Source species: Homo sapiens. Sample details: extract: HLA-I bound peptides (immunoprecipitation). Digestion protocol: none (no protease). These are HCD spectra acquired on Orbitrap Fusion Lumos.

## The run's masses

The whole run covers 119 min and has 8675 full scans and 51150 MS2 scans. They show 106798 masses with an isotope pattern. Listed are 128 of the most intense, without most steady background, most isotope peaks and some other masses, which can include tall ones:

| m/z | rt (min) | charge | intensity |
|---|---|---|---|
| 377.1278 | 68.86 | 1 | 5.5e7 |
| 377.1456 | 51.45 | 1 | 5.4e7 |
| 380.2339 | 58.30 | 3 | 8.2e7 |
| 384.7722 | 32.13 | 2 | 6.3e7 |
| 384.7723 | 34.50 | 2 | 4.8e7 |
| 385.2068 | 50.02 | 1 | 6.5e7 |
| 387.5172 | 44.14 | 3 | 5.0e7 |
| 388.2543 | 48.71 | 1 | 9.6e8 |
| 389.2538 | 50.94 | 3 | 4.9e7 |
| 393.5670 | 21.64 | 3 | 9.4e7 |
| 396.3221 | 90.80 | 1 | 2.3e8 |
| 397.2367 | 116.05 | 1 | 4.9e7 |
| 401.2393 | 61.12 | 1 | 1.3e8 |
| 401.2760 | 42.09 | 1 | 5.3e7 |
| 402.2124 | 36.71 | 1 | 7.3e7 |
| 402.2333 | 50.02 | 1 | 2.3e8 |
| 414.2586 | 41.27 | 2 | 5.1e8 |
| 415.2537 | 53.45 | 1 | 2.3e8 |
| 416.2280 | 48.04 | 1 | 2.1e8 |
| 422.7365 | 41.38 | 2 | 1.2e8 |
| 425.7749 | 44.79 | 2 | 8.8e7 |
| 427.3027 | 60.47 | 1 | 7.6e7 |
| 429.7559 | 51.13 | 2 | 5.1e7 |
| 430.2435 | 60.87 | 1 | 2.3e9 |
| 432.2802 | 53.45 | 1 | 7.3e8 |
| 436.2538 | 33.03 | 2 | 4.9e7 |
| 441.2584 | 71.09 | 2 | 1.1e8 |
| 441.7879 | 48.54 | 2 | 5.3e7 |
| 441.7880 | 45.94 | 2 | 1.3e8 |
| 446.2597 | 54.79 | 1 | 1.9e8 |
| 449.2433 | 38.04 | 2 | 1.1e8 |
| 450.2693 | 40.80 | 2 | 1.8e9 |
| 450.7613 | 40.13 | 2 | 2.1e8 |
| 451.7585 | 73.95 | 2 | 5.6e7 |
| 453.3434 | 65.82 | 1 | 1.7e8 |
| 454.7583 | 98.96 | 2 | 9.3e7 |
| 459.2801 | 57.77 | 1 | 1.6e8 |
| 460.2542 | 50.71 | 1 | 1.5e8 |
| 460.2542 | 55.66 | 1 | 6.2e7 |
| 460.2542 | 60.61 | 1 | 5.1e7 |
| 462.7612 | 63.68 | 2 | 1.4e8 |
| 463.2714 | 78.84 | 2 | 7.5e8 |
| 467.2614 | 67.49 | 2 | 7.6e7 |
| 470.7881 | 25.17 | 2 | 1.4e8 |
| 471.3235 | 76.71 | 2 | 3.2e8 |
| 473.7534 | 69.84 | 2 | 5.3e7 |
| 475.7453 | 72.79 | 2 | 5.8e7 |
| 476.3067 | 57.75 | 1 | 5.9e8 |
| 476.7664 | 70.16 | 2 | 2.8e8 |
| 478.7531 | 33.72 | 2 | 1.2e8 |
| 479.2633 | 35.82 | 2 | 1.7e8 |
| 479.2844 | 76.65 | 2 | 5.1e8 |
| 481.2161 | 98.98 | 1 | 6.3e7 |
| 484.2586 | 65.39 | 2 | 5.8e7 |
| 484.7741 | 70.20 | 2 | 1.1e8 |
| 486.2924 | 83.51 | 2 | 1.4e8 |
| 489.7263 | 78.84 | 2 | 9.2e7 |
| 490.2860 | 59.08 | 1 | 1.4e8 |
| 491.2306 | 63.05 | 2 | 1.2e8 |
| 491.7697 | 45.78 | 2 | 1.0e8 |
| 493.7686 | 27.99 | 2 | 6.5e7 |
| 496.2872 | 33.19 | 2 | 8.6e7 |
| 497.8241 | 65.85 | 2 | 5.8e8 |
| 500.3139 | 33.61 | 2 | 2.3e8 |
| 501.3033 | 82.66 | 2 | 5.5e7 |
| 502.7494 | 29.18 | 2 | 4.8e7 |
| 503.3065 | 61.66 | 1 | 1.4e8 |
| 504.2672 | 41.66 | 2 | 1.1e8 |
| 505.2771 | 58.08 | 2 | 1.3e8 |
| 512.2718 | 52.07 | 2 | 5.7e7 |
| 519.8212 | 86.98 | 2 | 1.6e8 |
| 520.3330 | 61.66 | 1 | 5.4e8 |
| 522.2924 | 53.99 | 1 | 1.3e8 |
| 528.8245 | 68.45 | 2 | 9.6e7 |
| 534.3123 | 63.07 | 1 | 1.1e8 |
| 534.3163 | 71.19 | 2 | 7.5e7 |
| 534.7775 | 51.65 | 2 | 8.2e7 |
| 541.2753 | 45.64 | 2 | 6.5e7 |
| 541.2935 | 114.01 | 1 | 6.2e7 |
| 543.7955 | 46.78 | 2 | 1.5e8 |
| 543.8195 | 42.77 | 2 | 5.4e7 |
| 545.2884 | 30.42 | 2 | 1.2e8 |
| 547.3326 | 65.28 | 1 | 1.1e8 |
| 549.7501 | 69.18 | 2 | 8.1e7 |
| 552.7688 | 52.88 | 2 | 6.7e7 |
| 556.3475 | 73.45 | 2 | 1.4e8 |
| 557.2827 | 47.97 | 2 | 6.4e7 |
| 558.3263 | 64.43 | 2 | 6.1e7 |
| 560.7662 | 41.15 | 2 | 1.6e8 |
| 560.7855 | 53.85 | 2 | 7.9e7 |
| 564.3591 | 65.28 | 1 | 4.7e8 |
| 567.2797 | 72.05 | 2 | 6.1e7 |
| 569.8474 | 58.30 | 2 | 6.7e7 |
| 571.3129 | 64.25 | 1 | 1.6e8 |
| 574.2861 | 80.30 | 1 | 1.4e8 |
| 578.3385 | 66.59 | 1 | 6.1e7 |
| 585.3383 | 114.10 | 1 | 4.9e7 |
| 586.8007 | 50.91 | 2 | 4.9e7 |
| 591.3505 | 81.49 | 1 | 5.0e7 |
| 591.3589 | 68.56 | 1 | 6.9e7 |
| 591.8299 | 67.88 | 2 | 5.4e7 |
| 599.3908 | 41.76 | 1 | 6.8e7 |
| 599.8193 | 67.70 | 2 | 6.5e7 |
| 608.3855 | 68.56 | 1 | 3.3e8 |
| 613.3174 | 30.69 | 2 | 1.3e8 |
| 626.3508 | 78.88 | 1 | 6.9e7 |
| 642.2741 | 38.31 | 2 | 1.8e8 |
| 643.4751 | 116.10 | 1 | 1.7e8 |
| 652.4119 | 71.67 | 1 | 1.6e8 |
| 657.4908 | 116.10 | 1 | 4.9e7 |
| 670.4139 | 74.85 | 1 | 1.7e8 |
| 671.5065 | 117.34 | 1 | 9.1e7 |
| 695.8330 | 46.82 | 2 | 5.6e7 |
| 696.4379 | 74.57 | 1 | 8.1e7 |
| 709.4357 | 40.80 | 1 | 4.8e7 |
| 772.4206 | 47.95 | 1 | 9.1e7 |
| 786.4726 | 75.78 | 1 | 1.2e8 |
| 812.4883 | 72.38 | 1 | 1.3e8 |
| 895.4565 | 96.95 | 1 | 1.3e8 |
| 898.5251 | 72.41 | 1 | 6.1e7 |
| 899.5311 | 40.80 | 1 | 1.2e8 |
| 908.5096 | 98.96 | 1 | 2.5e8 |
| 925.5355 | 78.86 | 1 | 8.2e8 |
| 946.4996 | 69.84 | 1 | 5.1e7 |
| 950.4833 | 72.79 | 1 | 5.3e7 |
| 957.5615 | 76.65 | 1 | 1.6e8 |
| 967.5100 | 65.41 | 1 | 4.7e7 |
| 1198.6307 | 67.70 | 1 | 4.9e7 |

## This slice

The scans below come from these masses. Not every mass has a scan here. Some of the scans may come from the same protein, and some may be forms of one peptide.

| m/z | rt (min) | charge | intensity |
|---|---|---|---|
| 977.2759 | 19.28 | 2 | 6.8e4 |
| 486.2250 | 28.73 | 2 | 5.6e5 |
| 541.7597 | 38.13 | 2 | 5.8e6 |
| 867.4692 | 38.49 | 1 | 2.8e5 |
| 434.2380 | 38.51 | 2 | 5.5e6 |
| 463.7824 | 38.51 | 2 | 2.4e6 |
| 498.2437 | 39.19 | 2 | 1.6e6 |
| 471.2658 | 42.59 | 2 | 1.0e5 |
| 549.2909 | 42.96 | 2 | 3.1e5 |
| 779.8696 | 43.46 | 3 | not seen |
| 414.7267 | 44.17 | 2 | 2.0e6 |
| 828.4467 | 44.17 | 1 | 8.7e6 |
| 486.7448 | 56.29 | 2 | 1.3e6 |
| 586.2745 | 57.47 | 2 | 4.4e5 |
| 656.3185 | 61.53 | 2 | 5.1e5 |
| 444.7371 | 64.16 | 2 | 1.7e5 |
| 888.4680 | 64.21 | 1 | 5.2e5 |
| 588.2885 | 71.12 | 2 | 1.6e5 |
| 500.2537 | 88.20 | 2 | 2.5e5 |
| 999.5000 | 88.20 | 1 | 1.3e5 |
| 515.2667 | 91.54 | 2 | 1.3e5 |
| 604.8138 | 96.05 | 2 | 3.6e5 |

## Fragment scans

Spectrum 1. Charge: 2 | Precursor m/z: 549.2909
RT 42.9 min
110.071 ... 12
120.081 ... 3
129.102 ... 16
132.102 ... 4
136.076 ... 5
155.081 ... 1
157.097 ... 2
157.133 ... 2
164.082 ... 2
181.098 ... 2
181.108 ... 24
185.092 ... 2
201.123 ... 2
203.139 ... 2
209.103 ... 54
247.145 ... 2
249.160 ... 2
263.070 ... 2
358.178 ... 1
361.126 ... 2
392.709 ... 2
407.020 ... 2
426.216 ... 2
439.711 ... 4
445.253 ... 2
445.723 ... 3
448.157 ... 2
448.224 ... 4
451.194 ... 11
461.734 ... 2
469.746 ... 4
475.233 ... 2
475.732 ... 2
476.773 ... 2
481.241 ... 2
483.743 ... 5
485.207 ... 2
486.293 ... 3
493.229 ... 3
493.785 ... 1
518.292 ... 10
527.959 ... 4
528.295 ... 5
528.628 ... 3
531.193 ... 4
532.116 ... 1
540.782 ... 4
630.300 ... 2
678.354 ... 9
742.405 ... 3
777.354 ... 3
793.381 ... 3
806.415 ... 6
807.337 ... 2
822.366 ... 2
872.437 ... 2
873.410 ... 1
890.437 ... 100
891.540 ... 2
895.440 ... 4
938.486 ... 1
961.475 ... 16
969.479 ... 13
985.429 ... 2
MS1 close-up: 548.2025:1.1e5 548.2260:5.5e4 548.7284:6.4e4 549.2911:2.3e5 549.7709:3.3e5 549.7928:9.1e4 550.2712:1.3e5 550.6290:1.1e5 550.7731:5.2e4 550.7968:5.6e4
Match: KYGRDFQAI (prob. 0.90)
Protein: REST corepressor 1 (RCOR1, Q9UKL0)
Assigned peaks: {"120.081": "imm F", "132.102": "y1", "136.076": "imm Y", "203.139": "y2", "439.711": "b7-NH3(2+)", "448.224": "b7(2+)", "475.233": "b8-NH3(2+)", "475.732": "b8-NH3(2+) iso1", "483.743": "b8(2+)", "540.782": "p-NH3(2+)", "806.415": "y7", "895.440": "b7", "969.479": "y8"}
Likely interfering peptide: HAPDNFREL, charge 2, m/z 549.77; its peaks: b2 209.103, y5 678.354, y6 793.381, y7 890.437, y8 961.475

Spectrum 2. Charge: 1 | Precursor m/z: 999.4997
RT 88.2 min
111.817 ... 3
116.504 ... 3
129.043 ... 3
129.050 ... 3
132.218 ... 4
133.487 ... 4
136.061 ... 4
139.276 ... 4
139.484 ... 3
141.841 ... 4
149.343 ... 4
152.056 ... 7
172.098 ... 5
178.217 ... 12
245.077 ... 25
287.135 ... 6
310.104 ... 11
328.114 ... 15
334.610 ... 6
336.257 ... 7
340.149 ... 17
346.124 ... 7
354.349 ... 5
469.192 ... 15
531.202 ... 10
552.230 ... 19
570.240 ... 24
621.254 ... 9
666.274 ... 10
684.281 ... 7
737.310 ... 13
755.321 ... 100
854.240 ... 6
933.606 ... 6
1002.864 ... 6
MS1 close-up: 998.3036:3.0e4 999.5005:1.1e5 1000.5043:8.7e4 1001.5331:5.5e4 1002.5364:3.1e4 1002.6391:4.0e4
Match: [-17.0265]-QLDETNALL (prob. 0.99)
Protein: Rho-associated protein kinase 2 (ROCK2, O75116)
Assigned peaks: {"245.077": "int(DE)", "287.135": "int(TNA)", "328.114": "int(DET-H2O)", "340.149": "b3", "346.124": "int(DET)", "469.192": "b4", "552.230": "b5-H2O", "570.240": "b5", "666.274": "b6-H2O", "684.281": "b6", "737.310": "b7-H2O", "755.321": "b7"}

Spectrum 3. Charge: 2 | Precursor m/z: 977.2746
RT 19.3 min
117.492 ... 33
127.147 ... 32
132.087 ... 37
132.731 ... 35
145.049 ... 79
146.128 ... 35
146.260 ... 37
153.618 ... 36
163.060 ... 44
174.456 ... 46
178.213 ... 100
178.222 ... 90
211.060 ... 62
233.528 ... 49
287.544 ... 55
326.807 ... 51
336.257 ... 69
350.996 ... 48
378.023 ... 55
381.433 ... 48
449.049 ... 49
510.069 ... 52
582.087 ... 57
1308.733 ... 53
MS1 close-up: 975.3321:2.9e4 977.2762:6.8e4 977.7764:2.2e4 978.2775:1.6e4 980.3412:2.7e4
Match: unknown

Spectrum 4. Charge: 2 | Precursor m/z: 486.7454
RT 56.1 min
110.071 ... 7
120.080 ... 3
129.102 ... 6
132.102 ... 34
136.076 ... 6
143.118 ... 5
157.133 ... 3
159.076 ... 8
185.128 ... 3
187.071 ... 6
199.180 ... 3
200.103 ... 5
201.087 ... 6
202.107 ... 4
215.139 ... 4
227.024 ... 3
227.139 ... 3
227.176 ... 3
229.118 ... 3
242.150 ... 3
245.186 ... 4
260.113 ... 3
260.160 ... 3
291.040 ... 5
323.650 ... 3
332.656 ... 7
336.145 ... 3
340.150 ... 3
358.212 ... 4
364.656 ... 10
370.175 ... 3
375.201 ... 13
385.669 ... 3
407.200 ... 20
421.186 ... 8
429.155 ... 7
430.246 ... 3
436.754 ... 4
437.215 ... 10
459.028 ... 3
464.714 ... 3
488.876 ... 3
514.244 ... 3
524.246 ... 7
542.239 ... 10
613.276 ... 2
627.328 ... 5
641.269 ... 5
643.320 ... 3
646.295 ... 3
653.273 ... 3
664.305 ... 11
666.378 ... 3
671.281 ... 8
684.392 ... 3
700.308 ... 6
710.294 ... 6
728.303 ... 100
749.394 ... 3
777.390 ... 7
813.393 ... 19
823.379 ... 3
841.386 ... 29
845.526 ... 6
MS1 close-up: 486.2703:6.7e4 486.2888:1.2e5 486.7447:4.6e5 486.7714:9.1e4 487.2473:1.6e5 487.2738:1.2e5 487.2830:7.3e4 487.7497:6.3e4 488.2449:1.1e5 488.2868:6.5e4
Match: DAIHSM[+15.9949]GLI (prob. 0.99)
Protein: Rho-associated protein kinase 2 (ROCK2, O75116)
Assigned peaks: {"110.071": "imm H", "132.102": "y1", "157.133": "int(AI-CO)", "159.076": "a2", "185.128": "int(AI)", "187.071": "b2", "227.176": "y2-H2O", "245.186": "y2", "336.145": "b6(2+)", "364.656": "b7(2+)", "429.155": "int(HSM[+15.9949]G)", "437.215": "b4", "524.246": "b5", "653.273": "b6-H2O", "664.305": "b7-CH4SO", "671.281": "b6", "700.308": "a7", "710.294": "b7-H2O", "728.303": "b7", "777.390": "b8-CH4SO", "813.393": "a8", "823.379": "b8-H2O", "841.386": "b8"}

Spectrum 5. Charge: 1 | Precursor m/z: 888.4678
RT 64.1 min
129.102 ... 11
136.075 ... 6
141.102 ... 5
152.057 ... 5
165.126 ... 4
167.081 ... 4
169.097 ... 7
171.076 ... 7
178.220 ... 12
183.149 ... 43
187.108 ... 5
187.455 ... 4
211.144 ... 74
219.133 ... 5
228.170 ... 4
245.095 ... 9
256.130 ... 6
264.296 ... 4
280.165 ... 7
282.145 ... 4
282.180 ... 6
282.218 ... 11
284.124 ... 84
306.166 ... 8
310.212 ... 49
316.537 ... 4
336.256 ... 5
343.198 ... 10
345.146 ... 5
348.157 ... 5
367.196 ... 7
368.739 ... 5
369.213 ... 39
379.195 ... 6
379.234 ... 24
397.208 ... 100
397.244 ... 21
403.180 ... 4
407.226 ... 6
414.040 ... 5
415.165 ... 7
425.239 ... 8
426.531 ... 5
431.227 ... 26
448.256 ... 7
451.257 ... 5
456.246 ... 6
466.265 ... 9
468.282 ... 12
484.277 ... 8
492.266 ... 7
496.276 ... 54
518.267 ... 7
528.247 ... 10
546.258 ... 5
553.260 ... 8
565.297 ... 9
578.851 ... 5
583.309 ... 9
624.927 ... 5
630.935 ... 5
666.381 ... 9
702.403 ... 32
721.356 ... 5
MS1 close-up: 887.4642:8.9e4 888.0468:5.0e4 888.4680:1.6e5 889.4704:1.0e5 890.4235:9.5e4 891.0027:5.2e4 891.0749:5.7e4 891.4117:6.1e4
Match: DAPLVSSSL (prob. 0.90) / PADLVSTVS (prob. 0.10)
Protein: StAR-related lipid transfer protein 13 (STARD13, Q9Y3M8)
Assigned peaks (best match): {"219.133": "y2", "256.130": "a3", "282.180": "int(APL)", "284.124": "b3", "306.166": "y3", "310.212": "int(PLV)", "369.213": "a4", "379.195": "b4-H2O", "397.208": "b4", "397.244": "int(PLVS)", "468.282": "a5", "484.277": "int(PLVSS)", "492.266": "y5", "496.276": "b5", "565.297": "b6-H2O", "583.309": "b6", "702.403": "y7"}

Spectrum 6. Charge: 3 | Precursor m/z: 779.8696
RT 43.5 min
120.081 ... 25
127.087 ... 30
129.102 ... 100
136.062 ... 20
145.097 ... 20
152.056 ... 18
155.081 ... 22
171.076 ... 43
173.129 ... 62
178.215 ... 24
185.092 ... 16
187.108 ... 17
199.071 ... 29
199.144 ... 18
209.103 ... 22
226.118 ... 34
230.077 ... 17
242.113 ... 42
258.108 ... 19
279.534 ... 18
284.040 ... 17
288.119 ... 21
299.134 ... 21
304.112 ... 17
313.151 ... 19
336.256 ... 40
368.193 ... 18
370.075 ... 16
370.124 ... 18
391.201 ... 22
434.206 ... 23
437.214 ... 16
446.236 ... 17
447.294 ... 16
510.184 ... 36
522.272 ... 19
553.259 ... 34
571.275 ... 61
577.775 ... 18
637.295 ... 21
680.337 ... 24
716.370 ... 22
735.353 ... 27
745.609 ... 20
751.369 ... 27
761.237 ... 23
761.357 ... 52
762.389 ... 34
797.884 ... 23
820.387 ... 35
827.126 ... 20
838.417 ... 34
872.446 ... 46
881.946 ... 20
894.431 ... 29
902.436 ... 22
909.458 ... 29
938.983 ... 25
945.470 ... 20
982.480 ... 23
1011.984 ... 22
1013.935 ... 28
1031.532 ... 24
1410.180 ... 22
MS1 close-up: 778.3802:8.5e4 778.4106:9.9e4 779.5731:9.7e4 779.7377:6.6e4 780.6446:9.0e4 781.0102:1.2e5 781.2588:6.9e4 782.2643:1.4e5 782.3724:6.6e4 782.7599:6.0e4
Match: unidentified

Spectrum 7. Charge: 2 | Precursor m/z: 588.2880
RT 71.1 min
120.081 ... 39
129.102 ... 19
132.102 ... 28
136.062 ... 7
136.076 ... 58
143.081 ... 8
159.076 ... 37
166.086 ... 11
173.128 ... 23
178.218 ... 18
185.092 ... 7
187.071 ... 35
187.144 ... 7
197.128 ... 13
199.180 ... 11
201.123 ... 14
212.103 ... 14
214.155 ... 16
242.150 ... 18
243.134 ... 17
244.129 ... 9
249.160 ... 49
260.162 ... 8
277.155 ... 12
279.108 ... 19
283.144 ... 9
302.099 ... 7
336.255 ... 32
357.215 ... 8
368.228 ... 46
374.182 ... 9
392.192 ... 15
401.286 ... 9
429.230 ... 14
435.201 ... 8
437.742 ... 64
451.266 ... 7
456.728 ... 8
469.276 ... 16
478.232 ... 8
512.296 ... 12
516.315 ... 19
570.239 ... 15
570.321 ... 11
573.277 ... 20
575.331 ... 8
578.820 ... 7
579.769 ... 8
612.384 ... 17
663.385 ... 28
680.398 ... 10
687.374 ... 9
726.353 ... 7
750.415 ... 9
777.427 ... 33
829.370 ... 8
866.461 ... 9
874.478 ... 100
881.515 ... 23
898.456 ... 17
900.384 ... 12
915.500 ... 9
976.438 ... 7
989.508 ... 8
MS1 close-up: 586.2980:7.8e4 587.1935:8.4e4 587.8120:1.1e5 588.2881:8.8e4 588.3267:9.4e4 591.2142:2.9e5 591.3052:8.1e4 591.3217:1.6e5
Match: DADPNFDRLI (prob. 0.99)
Protein: Serine/threonine-protein kinase SIK3 (SIK3, Q9Y2K2)
Assigned peaks: {"120.081": "imm F", "132.102": "y1", "159.076": "a2", "187.071": "b2", "302.099": "b3", "401.286": "y3", "429.230": "y7-NH3(2+)", "437.742": "y7(2+)", "516.315": "y4", "579.769": "p-NH3(2+)", "663.385": "y5", "777.427": "y6", "874.478": "y7", "989.508": "y8"}

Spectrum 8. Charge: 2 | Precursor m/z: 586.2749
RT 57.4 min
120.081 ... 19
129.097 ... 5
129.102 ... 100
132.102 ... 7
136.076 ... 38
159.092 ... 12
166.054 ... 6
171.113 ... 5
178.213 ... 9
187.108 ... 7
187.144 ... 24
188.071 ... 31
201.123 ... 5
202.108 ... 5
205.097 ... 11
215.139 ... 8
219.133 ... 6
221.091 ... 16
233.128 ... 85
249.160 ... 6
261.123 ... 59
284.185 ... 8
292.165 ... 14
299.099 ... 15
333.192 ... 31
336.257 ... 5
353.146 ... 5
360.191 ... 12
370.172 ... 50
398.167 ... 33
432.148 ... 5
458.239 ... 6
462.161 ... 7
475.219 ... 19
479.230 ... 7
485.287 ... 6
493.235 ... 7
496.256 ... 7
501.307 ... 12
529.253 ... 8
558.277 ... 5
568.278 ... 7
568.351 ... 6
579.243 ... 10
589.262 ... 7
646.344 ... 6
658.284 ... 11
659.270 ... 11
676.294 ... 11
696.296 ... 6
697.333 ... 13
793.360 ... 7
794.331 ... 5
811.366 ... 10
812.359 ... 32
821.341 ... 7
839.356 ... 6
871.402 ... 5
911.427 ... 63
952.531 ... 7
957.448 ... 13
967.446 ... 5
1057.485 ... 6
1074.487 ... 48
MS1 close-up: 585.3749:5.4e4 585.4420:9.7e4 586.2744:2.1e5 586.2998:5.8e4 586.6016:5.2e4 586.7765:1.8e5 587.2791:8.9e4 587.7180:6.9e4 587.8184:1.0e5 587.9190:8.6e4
Match: PYVDNSYKW (prob. 0.99)
Protein: Serine beta-lactamase-like protein LACTB, mitochondrial (LACTB, P83111)
Assigned peaks: {"136.076": "imm Y", "159.092": "imm W", "205.097": "y1", "233.128": "a2", "261.123": "b2", "292.165": "int(YK)", "333.192": "y2", "360.191": "b3", "398.167": "y6-NH3(2+)", "475.219": "b4", "479.230": "y3-NH3", "496.256": "y3", "589.262": "b5", "658.284": "b6-H2O", "659.270": "b6-NH3", "676.294": "b6", "697.333": "y5", "811.366": "a7", "812.359": "y6", "821.341": "b7-H2O", "839.356": "b7", "911.427": "y7", "967.446": "b8", "1074.487": "y8"}

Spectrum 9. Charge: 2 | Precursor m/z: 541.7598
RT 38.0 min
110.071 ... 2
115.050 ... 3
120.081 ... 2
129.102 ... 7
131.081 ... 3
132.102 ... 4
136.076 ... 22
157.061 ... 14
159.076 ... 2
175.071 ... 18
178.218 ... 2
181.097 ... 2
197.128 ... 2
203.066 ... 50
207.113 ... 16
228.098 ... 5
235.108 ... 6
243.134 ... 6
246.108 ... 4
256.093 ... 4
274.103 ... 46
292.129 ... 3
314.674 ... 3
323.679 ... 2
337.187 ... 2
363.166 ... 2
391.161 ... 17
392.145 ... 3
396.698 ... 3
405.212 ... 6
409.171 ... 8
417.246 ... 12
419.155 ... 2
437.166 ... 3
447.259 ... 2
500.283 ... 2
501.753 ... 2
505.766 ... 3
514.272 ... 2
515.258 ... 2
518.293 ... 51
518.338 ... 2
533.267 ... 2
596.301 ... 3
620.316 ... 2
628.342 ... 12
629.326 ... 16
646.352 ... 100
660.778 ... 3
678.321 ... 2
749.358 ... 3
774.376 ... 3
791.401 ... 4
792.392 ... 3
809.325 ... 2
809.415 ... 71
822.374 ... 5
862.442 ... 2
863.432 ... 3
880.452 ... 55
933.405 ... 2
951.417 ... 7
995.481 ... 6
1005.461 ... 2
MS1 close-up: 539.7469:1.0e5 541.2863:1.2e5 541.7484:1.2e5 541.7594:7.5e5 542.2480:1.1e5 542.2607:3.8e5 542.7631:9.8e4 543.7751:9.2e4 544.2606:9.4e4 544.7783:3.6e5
Match: SDAYQTREI (prob. 0.99)
Protein: A-kinase anchor protein 9 (AKAP9, Q99996)
Assigned peaks: {"132.102": "y1", "136.076": "imm Y", "175.071": "a2", "203.066": "b2", "207.113": "int(AY-CO)", "235.108": "int(AY)", "243.134": "y2-H2O", "246.108": "a3", "256.093": "b3-H2O", "274.103": "b3", "292.129": "int(YQ)", "314.674": "y5-H2O(2+)", "323.679": "y5(2+)", "363.166": "int(AYQ)", "396.698": "y6-NH3(2+)", "405.212": "y6(2+)", "409.171": "a4", "417.246": "y3", "419.155": "b4-H2O", "437.166": "b4", "500.283": "y4-H2O", "515.258": "int(QTRE)", "518.293": "y4", "628.342": "y5-H2O", "629.326": "y5-NH3", "646.352": "y5", "791.401": "y6-H2O", "792.392": "y6-NH3", "809.415": "y6", "822.374": "b7", "862.442": "y7-H2O", "863.432": "y7-NH3", "880.452": "y7", "933.405": "b8-H2O", "951.417": "b8", "995.481": "y8"}

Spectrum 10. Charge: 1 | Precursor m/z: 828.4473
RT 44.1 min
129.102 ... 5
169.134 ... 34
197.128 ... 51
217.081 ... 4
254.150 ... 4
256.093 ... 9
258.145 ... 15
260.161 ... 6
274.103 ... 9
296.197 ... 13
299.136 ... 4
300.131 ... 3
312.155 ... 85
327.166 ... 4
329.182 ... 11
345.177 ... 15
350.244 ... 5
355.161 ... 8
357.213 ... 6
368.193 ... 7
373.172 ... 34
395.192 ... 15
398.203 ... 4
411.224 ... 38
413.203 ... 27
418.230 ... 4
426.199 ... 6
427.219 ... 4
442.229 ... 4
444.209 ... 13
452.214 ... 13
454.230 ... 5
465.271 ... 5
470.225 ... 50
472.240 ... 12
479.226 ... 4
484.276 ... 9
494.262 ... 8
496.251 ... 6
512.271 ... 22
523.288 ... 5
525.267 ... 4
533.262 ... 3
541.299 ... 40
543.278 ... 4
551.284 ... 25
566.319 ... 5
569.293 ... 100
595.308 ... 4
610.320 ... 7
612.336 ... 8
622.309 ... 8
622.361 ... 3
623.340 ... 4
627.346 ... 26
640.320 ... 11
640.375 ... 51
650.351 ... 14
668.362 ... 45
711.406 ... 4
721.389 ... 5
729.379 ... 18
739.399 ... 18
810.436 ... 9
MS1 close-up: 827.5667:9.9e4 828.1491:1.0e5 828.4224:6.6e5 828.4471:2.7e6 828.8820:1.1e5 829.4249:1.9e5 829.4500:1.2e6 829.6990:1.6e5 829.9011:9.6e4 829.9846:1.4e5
Match: VPVDTGVAA (prob. 0.99)
Protein: Tumor protein D54 (TPD52L2, O43399)
Assigned peaks: {"169.134": "a2", "197.128": "b2", "217.081": "int(DT)", "256.093": "int(DTG-H2O)", "258.145": "int(TGV)", "260.161": "y3", "274.103": "int(DTG)", "296.197": "b3", "312.155": "int(PVD)", "329.182": "int(TGVA)", "373.172": "int(VDTG)", "411.224": "b4", "413.203": "int(PVDT)", "418.230": "y5", "470.225": "int(PVDTG)", "484.276": "a5", "494.262": "b5-H2O", "512.271": "b5", "533.262": "y6", "541.299": "a6", "551.284": "b6-H2O", "569.293": "b6", "650.351": "b7-H2O", "668.362": "b7", "711.406": "a8", "721.389": "b8-H2O", "729.379": "y8", "739.399": "b8", "810.436": "p-H2O"}

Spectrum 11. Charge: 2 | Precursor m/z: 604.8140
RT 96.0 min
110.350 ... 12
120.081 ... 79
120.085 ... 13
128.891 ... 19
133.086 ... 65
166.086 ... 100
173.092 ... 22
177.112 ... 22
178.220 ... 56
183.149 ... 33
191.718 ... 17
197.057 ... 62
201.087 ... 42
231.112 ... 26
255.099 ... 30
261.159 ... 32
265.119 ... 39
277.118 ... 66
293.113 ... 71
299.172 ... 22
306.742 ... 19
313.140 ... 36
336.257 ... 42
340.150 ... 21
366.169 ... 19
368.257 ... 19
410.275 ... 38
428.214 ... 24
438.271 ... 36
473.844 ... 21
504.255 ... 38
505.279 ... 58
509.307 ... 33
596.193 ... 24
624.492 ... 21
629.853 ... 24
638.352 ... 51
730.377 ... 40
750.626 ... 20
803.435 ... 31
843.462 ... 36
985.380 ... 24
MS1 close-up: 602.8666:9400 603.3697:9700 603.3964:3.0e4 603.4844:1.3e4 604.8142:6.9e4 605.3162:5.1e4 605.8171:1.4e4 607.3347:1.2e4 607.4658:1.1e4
Match: EYLPIGGLAEF (prob. 0.85)
Protein: Aspartate aminotransferase, mitochondrial (GOT2, P00505)
Assigned peaks: {"120.081": "imm F", "166.086": "y1", "265.119": "a2", "277.118": "y2-H2O", "293.113": "b2", "299.172": "int(GGLA)", "366.169": "y3", "438.271": "int(PIGGL)", "509.307": "int(PIGGLA)", "730.377": "b7", "803.435": "y8", "843.462": "b8"}

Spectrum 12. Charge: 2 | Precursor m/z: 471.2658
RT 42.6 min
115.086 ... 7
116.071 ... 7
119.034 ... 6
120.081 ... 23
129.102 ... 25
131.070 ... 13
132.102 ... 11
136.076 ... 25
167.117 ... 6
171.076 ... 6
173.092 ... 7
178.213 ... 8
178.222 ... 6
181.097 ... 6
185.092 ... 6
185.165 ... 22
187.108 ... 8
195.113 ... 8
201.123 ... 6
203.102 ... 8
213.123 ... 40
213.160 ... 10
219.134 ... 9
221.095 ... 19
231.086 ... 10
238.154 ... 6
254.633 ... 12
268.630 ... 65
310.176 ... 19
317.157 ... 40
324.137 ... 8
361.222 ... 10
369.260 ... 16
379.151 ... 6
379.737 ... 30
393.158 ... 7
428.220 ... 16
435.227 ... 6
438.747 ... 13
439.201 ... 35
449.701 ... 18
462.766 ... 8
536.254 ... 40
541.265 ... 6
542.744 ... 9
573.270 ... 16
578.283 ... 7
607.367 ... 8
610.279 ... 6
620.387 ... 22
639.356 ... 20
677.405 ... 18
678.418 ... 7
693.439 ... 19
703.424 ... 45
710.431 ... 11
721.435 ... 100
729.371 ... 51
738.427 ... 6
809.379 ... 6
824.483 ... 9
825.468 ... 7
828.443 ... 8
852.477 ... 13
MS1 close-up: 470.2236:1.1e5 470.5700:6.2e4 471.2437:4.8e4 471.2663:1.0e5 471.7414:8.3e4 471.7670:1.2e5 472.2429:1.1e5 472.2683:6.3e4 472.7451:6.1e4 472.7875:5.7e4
Match: LVRPPGTMA (prob. 0.99)
Protein: Cadherin-related family member 5 (CDHR5, Q9HBB8)
Assigned peaks: {"185.165": "a2", "213.160": "b2", "221.095": "y2", "361.222": "b7(2+)", "369.260": "b3", "573.270": "y6", "620.387": "b6", "693.439": "a7", "703.424": "b7-H2O", "721.435": "b7", "729.371": "y7", "824.483": "a8", "828.443": "y8", "852.477": "b8"}

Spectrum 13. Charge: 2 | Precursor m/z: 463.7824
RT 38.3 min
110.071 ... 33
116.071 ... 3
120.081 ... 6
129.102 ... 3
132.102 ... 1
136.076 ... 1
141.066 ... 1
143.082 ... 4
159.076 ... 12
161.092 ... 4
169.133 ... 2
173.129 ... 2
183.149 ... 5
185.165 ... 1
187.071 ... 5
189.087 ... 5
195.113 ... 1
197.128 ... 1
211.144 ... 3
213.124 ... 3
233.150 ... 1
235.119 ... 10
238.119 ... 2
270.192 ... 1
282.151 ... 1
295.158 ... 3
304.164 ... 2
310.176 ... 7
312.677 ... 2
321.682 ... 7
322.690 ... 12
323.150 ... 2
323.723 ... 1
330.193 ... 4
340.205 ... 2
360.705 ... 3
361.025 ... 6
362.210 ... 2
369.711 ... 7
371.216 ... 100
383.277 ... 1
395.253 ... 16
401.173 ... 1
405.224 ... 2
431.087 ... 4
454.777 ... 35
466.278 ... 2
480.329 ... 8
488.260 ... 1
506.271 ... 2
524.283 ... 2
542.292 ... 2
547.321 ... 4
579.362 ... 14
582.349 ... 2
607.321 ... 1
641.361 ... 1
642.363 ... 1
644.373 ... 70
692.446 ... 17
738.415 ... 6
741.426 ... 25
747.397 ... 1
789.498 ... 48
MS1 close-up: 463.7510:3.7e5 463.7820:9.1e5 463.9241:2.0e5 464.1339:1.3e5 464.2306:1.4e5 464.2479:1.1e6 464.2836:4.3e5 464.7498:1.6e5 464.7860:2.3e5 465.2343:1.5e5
Match: HPLLRPPP (prob. 0.99)
Protein: Protein OS-9 (OS9, Q13438)
Assigned peaks: {"110.071": "imm H", "116.071": "y1", "195.113": "y2-H2O", "213.124": "y2", "235.119": "b2", "310.176": "y3", "330.193": "b3-H2O", "383.277": "int(LLR)", "395.253": "y7(2+)", "454.777": "p-H2O(2+)", "466.278": "y4", "480.329": "int(PLLR)", "579.362": "y5", "692.446": "y6", "789.498": "y7"}

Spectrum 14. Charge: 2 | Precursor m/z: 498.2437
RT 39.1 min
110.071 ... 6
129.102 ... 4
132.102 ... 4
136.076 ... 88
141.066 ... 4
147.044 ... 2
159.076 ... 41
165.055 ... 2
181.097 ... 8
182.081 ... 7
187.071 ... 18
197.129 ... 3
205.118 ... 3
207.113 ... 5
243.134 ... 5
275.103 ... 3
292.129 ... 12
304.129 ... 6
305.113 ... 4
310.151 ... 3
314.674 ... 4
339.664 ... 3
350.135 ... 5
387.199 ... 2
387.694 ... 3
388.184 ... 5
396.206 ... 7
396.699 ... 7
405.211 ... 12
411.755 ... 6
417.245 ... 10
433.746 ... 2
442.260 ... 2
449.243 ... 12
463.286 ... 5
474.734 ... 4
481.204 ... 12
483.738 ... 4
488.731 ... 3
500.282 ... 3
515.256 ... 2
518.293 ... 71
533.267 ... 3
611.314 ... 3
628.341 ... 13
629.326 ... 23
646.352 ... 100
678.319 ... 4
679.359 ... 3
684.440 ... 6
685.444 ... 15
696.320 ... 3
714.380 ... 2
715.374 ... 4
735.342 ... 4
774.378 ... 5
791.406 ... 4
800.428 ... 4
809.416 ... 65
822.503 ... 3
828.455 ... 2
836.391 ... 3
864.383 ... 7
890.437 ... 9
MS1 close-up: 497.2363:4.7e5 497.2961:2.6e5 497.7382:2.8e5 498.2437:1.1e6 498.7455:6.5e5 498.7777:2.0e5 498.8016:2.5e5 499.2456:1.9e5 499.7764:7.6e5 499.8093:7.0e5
Relative to scan 9, the neutral mass is about 87.03 Da lighter. Shared peaks include that scan's y1, y3, y4, y5, y6 and y6(2+). Moved by the same mass: that scan's b3 to 187.071 (b2 here), b4 to 350.135 (b3 here), b7 to 735.342 (b6 here), b8 to 864.383 (b7 here).
Match: DAYQTREI (prob. 0.99)
Protein: A-kinase anchor protein 9 (AKAP9, Q99996)
Assigned peaks: {"132.102": "y1", "136.076": "imm Y", "159.076": "a2", "187.071": "b2", "243.134": "y2-H2O", "292.129": "int(YQ)", "314.674": "y5-H2O(2+)", "350.135": "b3", "387.199": "int(TRE)", "396.206": "y6-H2O(2+)", "396.699": "y6-NH3(2+)", "405.211": "y6(2+)", "417.245": "y3", "500.282": "y4-H2O", "515.256": "int(QTRE)", "518.293": "y4", "628.341": "y5-H2O", "629.326": "y5-NH3", "646.352": "y5", "735.342": "b6", "791.406": "y6-H2O", "809.416": "y6", "836.391": "a7", "864.383": "b7"}

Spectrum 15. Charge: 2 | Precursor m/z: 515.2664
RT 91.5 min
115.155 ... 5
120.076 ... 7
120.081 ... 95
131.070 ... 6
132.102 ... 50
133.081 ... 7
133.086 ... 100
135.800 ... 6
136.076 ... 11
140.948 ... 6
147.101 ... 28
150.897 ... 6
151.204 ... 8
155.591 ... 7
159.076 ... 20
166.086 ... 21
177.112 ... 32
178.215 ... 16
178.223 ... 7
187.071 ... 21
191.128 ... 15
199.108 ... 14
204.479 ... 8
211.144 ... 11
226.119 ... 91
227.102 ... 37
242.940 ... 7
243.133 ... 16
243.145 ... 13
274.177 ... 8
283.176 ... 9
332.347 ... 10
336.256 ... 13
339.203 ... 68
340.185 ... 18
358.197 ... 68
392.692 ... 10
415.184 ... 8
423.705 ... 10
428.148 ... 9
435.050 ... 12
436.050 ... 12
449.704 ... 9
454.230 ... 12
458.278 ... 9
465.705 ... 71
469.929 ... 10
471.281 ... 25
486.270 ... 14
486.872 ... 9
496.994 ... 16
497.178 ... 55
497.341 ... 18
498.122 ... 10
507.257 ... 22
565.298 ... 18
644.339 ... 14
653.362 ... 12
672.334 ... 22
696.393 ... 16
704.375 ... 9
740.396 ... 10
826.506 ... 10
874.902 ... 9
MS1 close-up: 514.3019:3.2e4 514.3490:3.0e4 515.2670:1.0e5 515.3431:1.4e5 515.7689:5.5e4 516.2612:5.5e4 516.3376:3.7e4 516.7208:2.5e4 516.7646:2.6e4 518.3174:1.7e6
Match: DAFPQLPEL (prob. 0.90)
Protein: Zinc finger protein 408 (ZNF408, Q9H9D4)
Assigned peaks: {"120.081": "imm F", "132.102": "y1", "159.076": "a2", "187.071": "b2", "243.133": "y2-H2O", "339.203": "int(PQL)", "340.185": "y3-H2O", "358.197": "y3", "471.281": "y4", "486.270": "int(FPQL)", "565.298": "int(PQLPE)", "644.339": "a6", "672.334": "b6", "696.393": "y6"}

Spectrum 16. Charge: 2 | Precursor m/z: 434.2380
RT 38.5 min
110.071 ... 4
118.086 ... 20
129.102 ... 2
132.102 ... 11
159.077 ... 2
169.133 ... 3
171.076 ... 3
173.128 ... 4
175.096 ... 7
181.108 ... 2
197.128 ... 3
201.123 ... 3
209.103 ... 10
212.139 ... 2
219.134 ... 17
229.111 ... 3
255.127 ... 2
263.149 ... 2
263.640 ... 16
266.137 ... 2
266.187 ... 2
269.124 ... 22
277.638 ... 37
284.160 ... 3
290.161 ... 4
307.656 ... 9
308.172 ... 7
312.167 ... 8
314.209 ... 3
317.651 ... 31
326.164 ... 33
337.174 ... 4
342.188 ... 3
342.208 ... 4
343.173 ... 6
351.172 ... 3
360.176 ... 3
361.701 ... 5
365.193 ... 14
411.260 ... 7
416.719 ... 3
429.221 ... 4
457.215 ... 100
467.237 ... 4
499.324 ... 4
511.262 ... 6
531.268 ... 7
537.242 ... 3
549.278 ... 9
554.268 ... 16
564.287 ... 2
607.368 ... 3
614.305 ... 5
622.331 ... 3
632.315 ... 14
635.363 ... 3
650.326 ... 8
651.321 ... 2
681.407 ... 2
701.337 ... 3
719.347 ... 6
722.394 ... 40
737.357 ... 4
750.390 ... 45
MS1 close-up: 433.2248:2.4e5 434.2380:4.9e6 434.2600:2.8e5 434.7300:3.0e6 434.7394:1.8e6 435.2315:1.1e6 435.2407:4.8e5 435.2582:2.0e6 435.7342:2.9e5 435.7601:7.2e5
Match: DARNPPVV (prob. 0.99)
Protein: Bifunctional epoxide hydrolase 2 (EPHX2, P34913)
Assigned peaks: {"118.086": "y1", "159.077": "a2", "169.133": "int(PV-CO)", "197.128": "int(PV)", "229.111": "b4(2+)", "269.124": "b5-NH3(2+)", "277.638": "b5(2+)", "314.209": "y3", "317.651": "b6-NH3(2+)", "326.164": "b6(2+)", "342.188": "int(ARN)", "343.173": "b3", "411.260": "y4", "429.221": "a4", "457.215": "b4", "537.242": "b5-NH3", "554.268": "b5", "651.321": "b6", "681.407": "y6", "722.394": "a7", "750.390": "b7"}

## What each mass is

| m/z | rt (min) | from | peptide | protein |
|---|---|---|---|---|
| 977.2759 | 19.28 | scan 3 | unknown | - |
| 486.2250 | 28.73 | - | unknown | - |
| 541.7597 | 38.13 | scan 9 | SDAYQTREI | AKAP9 |
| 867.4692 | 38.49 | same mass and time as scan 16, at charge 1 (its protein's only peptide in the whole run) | DARNPPVV | EPHX2 (rests on one peptide) |
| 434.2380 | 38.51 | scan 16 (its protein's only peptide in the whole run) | DARNPPVV | EPHX2 (rests on one peptide) |
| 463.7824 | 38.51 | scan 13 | HPLLRPPP | OS9 |
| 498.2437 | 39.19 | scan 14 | DAYQTREI | AKAP9 |
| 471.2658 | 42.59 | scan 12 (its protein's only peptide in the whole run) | LVRPPGTMA | CDHR5 (rests on one peptide) |
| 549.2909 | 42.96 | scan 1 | KYGRDFQAI | RCOR1 |
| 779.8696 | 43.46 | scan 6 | unknown | - |
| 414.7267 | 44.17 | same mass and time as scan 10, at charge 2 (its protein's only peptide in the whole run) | VPVDTGVAA | TPD52L2 (rests on one peptide) |
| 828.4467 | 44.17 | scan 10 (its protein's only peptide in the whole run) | VPVDTGVAA | TPD52L2 (rests on one peptide) |
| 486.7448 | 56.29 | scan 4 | DAIHSM[+15.9949]GLI | ROCK2 |
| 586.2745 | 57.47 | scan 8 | PYVDNSYKW | LACTB |
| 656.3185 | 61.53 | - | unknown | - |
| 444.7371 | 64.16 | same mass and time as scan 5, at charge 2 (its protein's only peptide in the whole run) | DAPLVSSSL | STARD13 (rests on one peptide) |
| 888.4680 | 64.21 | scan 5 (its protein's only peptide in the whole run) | DAPLVSSSL | STARD13 (rests on one peptide) |
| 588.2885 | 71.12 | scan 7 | DADPNFDRLI | SIK3 |
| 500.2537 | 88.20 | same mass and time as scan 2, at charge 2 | [-17.0265]-QLDETNALL | ROCK2 |
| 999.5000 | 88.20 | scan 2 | [-17.0265]-QLDETNALL | ROCK2 |
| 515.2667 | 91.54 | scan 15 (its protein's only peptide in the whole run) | DAFPQLPEL | ZNF408 (rests on one peptide) |
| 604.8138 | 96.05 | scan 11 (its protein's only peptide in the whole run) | EYLPIGGLAEF | GOT2 (rests on one peptide) |

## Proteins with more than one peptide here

- Scans 2 and 4: 2 peptides of Rho-associated protein kinase 2 (ROCK2, O75116). These scans cover residues 203-211 and 563-571 of its 1388 residues.
- Scans 9 and 14: 2 peptides of A-kinase anchor protein 9 (AKAP9, Q99996). These scans cover residues 2892-2900 of its 3907 residues.